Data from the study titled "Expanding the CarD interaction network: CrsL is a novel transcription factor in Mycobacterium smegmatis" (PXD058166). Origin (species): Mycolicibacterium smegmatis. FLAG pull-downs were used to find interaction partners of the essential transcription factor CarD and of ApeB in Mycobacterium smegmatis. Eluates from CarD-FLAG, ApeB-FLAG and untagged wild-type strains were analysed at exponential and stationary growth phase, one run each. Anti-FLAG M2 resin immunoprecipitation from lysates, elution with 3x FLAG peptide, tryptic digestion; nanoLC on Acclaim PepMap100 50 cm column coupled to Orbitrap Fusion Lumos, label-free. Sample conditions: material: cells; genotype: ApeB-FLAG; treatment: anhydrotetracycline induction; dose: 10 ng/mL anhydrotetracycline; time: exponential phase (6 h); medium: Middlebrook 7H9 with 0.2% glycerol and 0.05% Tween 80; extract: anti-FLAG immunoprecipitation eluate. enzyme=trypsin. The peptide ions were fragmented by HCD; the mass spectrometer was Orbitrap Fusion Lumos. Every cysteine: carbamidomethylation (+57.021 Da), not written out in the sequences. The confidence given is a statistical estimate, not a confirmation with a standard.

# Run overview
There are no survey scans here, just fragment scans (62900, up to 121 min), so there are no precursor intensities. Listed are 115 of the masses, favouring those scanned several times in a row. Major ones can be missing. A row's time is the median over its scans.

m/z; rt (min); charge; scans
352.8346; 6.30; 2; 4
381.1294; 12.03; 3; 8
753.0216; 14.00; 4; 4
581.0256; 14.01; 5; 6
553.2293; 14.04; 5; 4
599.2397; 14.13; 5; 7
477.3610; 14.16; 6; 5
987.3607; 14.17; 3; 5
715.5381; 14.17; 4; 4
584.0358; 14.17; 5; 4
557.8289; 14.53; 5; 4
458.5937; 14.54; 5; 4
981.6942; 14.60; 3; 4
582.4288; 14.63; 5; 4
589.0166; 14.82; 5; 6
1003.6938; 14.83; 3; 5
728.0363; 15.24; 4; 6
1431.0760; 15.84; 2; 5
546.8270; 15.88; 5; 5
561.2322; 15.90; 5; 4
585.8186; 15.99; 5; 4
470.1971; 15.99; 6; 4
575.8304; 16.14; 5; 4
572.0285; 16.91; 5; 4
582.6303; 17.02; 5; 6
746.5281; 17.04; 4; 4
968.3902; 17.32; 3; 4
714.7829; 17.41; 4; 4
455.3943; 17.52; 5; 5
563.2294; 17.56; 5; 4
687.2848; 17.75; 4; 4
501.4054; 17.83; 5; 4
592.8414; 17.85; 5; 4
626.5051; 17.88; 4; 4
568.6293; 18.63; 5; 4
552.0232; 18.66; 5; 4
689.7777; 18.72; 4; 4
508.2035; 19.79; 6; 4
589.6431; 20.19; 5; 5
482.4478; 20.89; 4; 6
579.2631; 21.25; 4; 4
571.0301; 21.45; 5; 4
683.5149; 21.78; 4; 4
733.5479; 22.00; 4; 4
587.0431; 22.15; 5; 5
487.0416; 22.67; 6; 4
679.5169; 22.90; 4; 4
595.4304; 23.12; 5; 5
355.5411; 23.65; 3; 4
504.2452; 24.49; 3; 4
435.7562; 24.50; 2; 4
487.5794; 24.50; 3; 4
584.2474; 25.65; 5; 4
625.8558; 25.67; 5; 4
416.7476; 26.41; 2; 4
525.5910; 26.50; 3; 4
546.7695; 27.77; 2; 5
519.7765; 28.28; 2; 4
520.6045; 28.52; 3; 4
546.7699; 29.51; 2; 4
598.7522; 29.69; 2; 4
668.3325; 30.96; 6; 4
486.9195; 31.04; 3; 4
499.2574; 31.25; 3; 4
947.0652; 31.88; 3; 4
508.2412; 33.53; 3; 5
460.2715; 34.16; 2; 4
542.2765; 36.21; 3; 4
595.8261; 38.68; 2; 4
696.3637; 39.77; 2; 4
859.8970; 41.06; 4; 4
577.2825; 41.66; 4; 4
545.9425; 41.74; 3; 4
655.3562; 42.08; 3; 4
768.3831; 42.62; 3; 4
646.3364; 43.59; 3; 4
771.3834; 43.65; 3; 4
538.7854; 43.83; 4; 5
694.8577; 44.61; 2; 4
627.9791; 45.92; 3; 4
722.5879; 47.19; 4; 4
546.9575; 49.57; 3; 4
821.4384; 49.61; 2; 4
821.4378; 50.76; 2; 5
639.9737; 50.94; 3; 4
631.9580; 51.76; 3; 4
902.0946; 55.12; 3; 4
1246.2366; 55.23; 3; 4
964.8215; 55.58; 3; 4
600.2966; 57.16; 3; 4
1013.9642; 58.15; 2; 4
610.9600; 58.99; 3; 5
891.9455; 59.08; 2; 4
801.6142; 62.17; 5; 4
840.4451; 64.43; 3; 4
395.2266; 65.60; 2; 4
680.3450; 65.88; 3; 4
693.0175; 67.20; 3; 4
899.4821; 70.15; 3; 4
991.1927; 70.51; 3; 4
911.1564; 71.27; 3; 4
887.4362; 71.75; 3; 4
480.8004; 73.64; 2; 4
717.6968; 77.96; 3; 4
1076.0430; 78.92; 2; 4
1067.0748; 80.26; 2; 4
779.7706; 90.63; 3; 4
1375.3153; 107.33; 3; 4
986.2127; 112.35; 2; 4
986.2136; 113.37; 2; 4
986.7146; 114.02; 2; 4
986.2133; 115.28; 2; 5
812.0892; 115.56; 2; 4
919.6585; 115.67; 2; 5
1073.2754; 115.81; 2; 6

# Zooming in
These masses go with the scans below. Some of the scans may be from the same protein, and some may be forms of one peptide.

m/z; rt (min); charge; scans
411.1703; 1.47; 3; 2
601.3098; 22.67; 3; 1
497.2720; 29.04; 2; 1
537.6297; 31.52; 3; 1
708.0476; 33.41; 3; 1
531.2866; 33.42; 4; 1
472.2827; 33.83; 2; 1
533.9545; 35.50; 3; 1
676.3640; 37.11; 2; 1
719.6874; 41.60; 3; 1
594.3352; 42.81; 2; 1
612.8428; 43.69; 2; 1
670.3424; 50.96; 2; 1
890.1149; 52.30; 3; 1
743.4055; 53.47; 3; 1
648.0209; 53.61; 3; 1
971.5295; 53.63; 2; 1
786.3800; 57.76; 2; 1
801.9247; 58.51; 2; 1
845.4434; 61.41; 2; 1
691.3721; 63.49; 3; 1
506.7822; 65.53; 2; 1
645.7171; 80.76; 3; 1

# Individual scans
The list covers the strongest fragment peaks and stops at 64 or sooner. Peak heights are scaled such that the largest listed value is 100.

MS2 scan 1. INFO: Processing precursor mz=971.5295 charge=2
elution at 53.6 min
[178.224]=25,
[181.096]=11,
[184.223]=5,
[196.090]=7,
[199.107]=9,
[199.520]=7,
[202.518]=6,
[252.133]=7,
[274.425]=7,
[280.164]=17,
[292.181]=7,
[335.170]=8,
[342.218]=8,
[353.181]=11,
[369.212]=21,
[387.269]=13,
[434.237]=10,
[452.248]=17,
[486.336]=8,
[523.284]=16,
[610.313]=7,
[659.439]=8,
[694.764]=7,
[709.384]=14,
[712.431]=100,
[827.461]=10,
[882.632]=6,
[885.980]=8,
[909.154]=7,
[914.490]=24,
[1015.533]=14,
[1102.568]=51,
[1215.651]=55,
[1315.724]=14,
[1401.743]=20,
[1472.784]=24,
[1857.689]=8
Explained peaks: 387.269 = y3; 486.336 = y4; 712.431 = y6; 827.461 = y7; 914.490 = y8; 1015.533 = y9; 1102.568 = y10; 1215.651 = y11; 1401.743 = y13; 1472.784 = y14; 252.133 = b3-18; 353.181 = b4-18; 452.248 = b5-18; 523.284 = b6-18; 610.313 = b7-18; 709.384 = b8-18; 181.096 = PT-18 internal; 199.107 = PT internal; 369.212 = APTV internal
Candidate: TAPTVASVLSTSDPEVIVR, confident

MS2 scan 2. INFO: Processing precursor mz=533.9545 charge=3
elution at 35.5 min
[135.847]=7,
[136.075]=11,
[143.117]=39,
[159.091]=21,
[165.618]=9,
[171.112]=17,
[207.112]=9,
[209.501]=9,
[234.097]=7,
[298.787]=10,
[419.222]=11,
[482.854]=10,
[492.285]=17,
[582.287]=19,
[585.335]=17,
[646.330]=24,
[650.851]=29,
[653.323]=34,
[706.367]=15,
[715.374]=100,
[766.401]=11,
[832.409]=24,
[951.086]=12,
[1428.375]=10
Explained peaks: 492.285 = y8^2+; 585.335 = y10^2+; 650.851 = y11^2+; 715.374 = y12^2+; 171.112 = b2; 706.367 = y12-18^2+; 143.117 = a2
Candidate: AVEMSVEEARPLLR, probable

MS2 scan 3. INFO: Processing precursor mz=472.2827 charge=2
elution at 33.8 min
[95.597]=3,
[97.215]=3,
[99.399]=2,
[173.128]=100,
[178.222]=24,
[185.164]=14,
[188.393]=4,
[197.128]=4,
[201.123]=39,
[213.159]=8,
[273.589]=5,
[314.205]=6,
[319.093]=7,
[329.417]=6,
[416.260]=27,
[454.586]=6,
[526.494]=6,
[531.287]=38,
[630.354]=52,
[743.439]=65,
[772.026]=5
Explained peaks: 416.260 = y3; 531.287 = y4; 630.354 = y5; 743.439 = y6; 201.123 = b2; 314.205 = b3; 173.128 = a2; 185.164 = IV-28 internal; 213.159 = IV internal
Candidate: SIIVDIQR, confident

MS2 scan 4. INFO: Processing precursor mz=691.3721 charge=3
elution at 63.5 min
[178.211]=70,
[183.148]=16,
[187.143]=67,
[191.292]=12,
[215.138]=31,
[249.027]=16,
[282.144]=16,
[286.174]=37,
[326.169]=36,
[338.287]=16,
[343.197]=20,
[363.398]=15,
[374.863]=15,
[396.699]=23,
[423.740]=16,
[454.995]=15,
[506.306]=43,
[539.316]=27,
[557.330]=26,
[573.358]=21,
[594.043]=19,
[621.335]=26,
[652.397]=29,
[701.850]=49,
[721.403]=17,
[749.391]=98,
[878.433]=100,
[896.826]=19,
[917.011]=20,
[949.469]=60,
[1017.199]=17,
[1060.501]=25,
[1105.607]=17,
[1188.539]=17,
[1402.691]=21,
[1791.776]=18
Explained peaks: 506.306 = y4; 621.335 = y5; 749.391 = y7; 878.433 = y8; 949.469 = y9; 1402.691 = y13; 701.850 = y13^2+; 215.138 = b2; 286.174 = b3; 557.330 = b6; 1060.501 = y10-17; 539.316 = b6-18; 652.397 = b7-18; 187.143 = a2; 326.169 = PLD internal; 343.197 = AVTA internal
Candidate: TIAVTALPLDQAEGADIFAR, probable

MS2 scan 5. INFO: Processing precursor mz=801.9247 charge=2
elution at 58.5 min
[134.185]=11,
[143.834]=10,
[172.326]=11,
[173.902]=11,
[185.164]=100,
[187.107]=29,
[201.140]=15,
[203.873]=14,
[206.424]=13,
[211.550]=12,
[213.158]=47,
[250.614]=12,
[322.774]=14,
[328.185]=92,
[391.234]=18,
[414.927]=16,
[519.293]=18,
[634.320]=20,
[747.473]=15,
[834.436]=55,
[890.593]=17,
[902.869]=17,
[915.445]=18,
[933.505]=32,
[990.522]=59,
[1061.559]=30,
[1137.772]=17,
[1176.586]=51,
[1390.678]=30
Explained peaks: 391.234 = y3; 519.293 = y4; 634.320 = y5; 834.436 = y7; 933.505 = y8; 990.522 = y9; 1061.559 = y10; 1176.586 = y11; 1390.678 = y13; 213.158 = b2; 328.185 = b3; 185.164 = a2; 187.107 = VS internal
Candidate: LVDVDAGVSLDQLMK, confident

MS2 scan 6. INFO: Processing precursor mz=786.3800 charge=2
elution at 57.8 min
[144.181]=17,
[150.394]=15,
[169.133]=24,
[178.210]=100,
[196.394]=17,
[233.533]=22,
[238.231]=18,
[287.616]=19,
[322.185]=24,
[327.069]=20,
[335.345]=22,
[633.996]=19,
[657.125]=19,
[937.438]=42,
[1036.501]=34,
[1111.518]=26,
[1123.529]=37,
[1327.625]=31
Explained peaks: 322.185 = y2; 937.438 = y8; 1036.501 = y9; 1123.529 = y10; 1327.625 = y12
Candidate: LMGFSVNGSLEDFR, probable

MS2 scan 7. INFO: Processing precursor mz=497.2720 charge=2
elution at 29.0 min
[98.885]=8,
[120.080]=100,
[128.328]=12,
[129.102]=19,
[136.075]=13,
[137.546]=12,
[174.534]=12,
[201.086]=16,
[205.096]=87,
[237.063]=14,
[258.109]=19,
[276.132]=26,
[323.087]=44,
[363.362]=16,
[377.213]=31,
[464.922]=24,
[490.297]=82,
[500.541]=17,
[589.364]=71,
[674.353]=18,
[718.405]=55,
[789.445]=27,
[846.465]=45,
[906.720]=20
Explained peaks: 377.213 = y3; 490.297 = y4; 589.364 = y5; 718.405 = y6; 789.445 = y7; 846.465 = y8; 205.096 = b2; 276.132 = b3; 201.086 = AE internal; 258.109 = GAE internal; 120.080 = immonium F
Candidate: FGAEVITTR, confident

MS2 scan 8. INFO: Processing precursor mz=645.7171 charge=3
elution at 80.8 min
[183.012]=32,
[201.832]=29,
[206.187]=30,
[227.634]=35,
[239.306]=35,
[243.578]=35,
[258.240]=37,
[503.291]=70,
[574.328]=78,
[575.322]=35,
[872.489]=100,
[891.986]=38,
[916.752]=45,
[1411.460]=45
Explained peaks: 503.291 = y5; 574.328 = y6; 872.489 = y10
Candidate: IGVPSALALGALGGALAAVASR, possible

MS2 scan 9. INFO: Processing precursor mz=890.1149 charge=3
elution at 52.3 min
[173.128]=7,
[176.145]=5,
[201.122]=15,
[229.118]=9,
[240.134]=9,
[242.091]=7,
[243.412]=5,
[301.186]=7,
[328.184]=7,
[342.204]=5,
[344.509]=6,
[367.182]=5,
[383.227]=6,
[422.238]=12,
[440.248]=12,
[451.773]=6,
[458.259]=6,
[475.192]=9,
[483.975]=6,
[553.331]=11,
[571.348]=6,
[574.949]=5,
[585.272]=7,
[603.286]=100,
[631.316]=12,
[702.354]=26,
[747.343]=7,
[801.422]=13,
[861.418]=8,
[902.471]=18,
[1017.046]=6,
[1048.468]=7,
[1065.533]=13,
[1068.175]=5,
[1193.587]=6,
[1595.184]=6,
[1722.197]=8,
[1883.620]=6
Explained peaks: 301.186 = y3; 631.316 = y6; 702.354 = y7; 801.422 = y8; 902.471 = y9; 1065.533 = y10; 1193.587 = y12; 229.118 = b2; 328.184 = b3; 201.122 = a2; 342.204 = VLE internal
Candidate: EVVLEVVEHDPQTGAYTVASGWGPK, probable

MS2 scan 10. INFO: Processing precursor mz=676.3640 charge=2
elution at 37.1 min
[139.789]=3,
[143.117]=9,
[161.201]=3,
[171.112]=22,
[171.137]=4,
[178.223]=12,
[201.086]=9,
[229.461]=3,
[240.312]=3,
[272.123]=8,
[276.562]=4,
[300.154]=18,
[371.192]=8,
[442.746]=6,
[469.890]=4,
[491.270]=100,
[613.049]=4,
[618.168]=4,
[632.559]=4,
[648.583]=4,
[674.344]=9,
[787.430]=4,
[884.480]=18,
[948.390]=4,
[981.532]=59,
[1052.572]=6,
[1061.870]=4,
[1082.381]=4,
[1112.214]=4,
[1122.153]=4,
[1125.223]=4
Explained peaks: 674.344 = y6; 787.430 = y7; 884.480 = y8; 442.746 = y8^2+; 981.532 = y9; 491.270 = y9^2+; 1052.572 = y10; 171.112 = b2; 300.154 = b3; 371.192 = b4; 143.117 = a2; 201.086 = AE internal; 272.123 = AEA internal
Candidate: VAEAPPIGELEAR, confident

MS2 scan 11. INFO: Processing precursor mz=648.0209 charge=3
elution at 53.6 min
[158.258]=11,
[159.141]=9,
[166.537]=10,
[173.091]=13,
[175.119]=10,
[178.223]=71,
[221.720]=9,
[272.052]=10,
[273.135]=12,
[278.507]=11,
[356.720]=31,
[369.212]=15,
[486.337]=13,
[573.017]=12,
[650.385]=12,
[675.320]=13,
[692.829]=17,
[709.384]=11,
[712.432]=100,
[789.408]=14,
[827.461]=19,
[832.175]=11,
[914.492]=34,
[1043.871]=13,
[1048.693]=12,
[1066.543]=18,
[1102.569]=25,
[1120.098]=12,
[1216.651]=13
The same neutral mass as scan 1, in a different charge state and at about the same time. Recurring here: scan 1's y4, y6, y7, y8 and y10.
Explained peaks: 175.119 = y1; 486.337 = y4; 712.432 = y6; 356.720 = y6^2+; 827.461 = y7; 914.492 = y8; 1102.569 = y10; 173.091 = b2; 709.384 = b8-18; 369.212 = APTV internal
Candidate: TAPTVASVLSTSDPEVIVR, probable

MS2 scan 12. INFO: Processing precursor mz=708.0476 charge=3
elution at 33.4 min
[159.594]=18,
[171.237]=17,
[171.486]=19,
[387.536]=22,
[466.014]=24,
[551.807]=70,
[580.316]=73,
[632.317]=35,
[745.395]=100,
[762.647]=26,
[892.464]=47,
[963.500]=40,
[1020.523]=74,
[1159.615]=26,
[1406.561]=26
Explained peaks: 551.807 = y11^2+; 580.316 = y12^2+; 632.317 = b6; 745.395 = b7; 892.464 = b8; 963.500 = b9; 1020.523 = b10
Candidate: RPSGSFIFAGPSGVGKTELSK, probable

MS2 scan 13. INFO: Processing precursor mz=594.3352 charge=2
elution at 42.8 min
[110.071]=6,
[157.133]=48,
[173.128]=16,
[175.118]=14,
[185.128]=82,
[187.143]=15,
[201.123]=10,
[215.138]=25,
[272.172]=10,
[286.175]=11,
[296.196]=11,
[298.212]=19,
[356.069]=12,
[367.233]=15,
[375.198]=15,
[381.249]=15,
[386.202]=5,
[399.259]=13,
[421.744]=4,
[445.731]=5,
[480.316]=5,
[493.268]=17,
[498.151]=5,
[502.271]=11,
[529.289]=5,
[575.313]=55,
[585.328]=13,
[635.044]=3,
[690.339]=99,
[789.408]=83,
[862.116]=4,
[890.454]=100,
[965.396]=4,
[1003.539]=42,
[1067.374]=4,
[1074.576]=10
Explained peaks: 175.118 = y1; 375.198 = y3; 575.313 = y5; 690.339 = y6; 789.408 = y7; 890.454 = y8; 445.731 = y8^2+; 1003.539 = y9; 502.271 = y9^2+; 1074.576 = y10; 185.128 = b2; 298.212 = b3; 399.259 = b4; 386.202 = y7-18^2+; 493.268 = y9-18^2+; 381.249 = b4-18; 480.316 = b5-18; 157.133 = a2; 585.328 = parent-18^2+; 173.128 = TV-28 internal; 187.143 = LT-28 internal; 201.123 = TV internal; 215.138 = LT internal; 286.175 = ALT internal
Candidate: LALTVDSLAER, confident

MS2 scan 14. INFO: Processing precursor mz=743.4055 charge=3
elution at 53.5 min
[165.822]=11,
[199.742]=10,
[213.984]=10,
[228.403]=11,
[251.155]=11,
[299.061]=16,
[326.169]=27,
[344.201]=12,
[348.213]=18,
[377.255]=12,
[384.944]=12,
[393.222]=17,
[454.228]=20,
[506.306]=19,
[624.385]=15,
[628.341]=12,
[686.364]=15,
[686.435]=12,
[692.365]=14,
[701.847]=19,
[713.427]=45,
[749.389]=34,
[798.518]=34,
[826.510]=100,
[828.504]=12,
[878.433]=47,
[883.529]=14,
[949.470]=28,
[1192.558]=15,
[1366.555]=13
Against scan 4, this peptide measures about 156.10 Da heavier. Shared peaks include that scan's y4, y7, y8, y9 and y13^2+. Shifted by that mass: that scan's b6 to 713.427 (b7 here).
Explained peaks: 393.222 = y3; 506.306 = y4; 692.365 = y6; 749.389 = y7; 878.433 = y8; 949.470 = y9; 1192.558 = y11; 701.847 = y13^2+; 713.427 = b7; 826.510 = b8; 624.385 = b6-18; 348.213 = b7-18^2+; 798.518 = a8; 326.169 = PLD internal; 454.228 = PLDQ internal
Candidate: RTIAVTALPLDQAEGADIFAR, probable

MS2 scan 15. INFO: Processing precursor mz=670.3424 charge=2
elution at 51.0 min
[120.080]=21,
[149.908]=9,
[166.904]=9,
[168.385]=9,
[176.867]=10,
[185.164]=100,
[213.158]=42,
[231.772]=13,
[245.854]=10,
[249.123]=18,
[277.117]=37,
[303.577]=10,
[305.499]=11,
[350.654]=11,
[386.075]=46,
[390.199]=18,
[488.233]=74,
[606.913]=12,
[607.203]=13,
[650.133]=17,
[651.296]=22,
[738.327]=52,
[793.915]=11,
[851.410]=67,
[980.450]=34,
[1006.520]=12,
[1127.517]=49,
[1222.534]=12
Explained peaks: 488.233 = y4; 651.296 = y5; 738.327 = y6; 851.410 = y7; 980.450 = y8; 1127.517 = y9; 213.158 = b2; 185.164 = a2; 249.123 = FE-28 internal; 277.117 = FE internal; 390.199 = LFE internal; 120.080 = immonium F
Candidate: VLFELSYPDEK, confident

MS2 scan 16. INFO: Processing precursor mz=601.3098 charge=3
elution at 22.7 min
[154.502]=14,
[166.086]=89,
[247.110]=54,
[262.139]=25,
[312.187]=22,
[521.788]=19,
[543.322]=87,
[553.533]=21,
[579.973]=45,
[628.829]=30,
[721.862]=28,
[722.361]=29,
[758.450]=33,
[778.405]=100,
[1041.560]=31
Explained peaks: -
Candidate: none found

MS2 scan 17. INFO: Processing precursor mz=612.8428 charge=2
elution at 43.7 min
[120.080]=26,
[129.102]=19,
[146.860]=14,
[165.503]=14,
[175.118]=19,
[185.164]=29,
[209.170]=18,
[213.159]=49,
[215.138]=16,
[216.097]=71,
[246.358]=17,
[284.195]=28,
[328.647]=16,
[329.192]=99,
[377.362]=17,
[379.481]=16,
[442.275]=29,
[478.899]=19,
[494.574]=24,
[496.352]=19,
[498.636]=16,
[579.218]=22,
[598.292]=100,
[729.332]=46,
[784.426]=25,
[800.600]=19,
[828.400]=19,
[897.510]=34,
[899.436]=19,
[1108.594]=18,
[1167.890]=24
Explained peaks: 175.118 = y1; 329.192 = y3; 598.292 = y6; 729.332 = y7; 828.400 = y8; 899.436 = y9; 213.159 = b2; 496.352 = b5; 185.164 = a2; 284.195 = VLA internal
Candidate: IVLAVMPGDPGR, confident

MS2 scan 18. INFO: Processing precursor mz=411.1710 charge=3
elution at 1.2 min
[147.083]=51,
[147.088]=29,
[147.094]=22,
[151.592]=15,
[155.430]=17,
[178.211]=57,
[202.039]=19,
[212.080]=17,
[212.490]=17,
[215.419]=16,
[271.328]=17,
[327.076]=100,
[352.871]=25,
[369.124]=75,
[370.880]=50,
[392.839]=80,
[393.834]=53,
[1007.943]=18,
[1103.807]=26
Explained peaks: -
Candidate: none found

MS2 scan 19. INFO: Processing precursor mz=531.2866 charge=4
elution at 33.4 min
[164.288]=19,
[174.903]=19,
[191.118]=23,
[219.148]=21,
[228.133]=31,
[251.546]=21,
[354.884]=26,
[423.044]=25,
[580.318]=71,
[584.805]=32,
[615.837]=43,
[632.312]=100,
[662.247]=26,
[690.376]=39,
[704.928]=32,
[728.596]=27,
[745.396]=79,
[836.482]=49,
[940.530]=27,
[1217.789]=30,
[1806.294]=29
The same neutral mass as scan 12, at another charge and at about the same time. Recurring here: scan 12's b6, b7 and y12^2+.
Explained peaks: 580.318 = y12^2+; 615.837 = y13^2+; 632.312 = b6; 745.396 = b7
Candidate: RPSGSFIFAGPSGVGKTELSK, possible

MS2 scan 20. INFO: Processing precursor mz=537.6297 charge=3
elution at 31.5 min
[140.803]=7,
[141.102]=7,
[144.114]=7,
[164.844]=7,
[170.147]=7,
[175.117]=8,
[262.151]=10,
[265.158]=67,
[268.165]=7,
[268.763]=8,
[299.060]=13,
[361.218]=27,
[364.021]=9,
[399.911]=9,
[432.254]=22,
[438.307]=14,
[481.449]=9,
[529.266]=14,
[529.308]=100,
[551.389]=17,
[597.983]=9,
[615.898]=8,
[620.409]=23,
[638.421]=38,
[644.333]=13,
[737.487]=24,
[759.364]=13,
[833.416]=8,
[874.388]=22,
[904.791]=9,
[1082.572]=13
Explained peaks: 175.117 = y1; 262.151 = y2; 361.218 = y3; 432.254 = y4; 529.308 = y5; 265.158 = y5^2+; 644.333 = y6; 759.364 = y7; 874.388 = y8; 438.307 = b4; 551.389 = b5; 638.421 = b6; 737.487 = b7; 1082.572 = b10; 620.409 = b6-18; 268.165 = PAV internal
Candidate: KPVILSVDDDPAVSR, confident

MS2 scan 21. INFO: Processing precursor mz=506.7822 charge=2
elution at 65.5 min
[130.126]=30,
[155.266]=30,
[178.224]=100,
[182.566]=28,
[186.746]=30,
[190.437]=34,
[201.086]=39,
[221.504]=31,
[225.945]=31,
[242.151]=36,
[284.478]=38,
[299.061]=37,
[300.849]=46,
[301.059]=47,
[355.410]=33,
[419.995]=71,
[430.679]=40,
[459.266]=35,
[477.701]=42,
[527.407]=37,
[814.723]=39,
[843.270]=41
Explained peaks: -
Candidate: no reliable match

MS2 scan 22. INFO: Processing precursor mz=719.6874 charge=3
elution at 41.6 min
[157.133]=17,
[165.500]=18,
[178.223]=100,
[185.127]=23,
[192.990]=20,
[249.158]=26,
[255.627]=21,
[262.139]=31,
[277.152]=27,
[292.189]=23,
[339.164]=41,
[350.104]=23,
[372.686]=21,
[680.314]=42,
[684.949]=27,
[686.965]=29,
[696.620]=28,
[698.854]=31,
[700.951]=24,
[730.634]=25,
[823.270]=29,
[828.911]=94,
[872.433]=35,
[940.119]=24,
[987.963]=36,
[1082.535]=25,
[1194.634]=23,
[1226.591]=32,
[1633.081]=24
Explained peaks: 1226.591 = y11; 698.854 = y13^2+; 828.911 = y15^2+; 872.433 = y16^2+; 185.127 = b2; 157.133 = a2
Candidate: LANDSPYGLSASVFSKDTER, probable

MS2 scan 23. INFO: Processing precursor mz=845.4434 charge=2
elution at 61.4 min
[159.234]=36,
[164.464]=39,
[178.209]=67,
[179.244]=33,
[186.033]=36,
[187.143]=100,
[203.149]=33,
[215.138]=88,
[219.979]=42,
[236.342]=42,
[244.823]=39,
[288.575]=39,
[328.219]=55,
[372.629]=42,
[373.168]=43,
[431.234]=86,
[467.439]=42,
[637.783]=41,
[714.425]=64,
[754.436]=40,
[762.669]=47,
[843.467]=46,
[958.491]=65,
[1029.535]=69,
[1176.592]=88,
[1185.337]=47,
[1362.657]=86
Explained peaks: 431.234 = y4; 714.425 = y7; 843.467 = y8; 958.491 = y9; 1029.535 = y10; 1176.592 = y11; 1362.657 = y13; 215.138 = b2; 328.219 = b3; 187.143 = a2
Candidate: TLLGEFADEGLLAGQR, confident

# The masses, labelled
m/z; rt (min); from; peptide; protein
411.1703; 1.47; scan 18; unknown; -
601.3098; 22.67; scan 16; unknown; -
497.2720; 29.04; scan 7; FGAEVITTR; Response regulator receiver modulated FAD-dependent pyridine nucleotide-disulfide oxidoreductase (I7FGH9)
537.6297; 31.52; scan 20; KPVILSVDDDPAVSR; Response regulator receiver modulated FAD-dependent pyridine nucleotide-disulfide oxidoreductase (I7FGH9)
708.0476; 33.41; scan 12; RPSGSFIFAGPSGVGKTELSK; clpC1
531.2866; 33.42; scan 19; RPSGSFIFAGPSGVGKTELSK (uncertain); clpC1, if the peptide is right
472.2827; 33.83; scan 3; SIIVDIQR; dprE1
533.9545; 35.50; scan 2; AVEMSVEEARPLLR; Cell entry (Mce) related family protein (I7F7I0)
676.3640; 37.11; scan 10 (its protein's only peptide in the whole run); VAEAPPIGELEAR; ctaD (rests on one peptide)
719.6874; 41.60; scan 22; LANDSPYGLSASVFSKDTER; Aldehyde dehydrogenase (A0QQV4)
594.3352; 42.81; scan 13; LALTVDSLAER; DUF3618 domain-containing protein (I7GCU5)
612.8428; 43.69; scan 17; IVLAVMPGDPGR; dprE2
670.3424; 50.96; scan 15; VLFELSYPDEK; rplP
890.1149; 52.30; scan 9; EVVLEVVEHDPQTGAYTVASGWGPK; Deazaflavin-dependent nitroreductase family protein (I7FI08)
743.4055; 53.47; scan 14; RTIAVTALPLDQAEGADIFAR; Deazaflavin-dependent nitroreductase family protein (I7FI08)
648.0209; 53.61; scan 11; TAPTVASVLSTSDPEVIVR; dprE1
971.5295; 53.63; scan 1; TAPTVASVLSTSDPEVIVR; dprE1
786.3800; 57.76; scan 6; LMGFSVNGSLEDFR; Deazaflavin-dependent nitroreductase family protein (I7FI08)
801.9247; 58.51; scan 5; LVDVDAGVSLDQLMK; dprE1
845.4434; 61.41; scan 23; TLLGEFADEGLLAGQR; NAD dependent epimerase/dehydratase (I7FGV5)
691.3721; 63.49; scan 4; TIAVTALPLDQAEGADIFAR; Deazaflavin-dependent nitroreductase family protein (I7FI08)
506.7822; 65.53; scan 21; unknown; -
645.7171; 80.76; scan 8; IGVPSALALGALGGALAAVASR (uncertain); HAD-superfamily subfamily IB hydrolase, TIGR01490 (I7F768), if the peptide is right

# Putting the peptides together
- Scans 1, 3, 5 and 11: 3 peptides of Decaprenylphosphoryl-beta-D-ribose oxidase (dprE1, A0R607). These scans cover residues 19-37, 88-102 and 348-355 of its 460 residues.
- Scans 4, 6, 9 and 14: 4 peptides of Deazaflavin-dependent nitroreductase family protein (MSMEI_1937, I7FI08). These scans cover residues 52-76, 96-116 and 132-145 of its 162 residues.
- Scans 7 and 20: 2 peptides of Response regulator receiver modulated FAD-dependent pyridine nucleotide-disulfide oxidoreductase (MSMEI_1480, I7FGH9). These scans cover residues 10-24 and 303-311 of its 563 residues.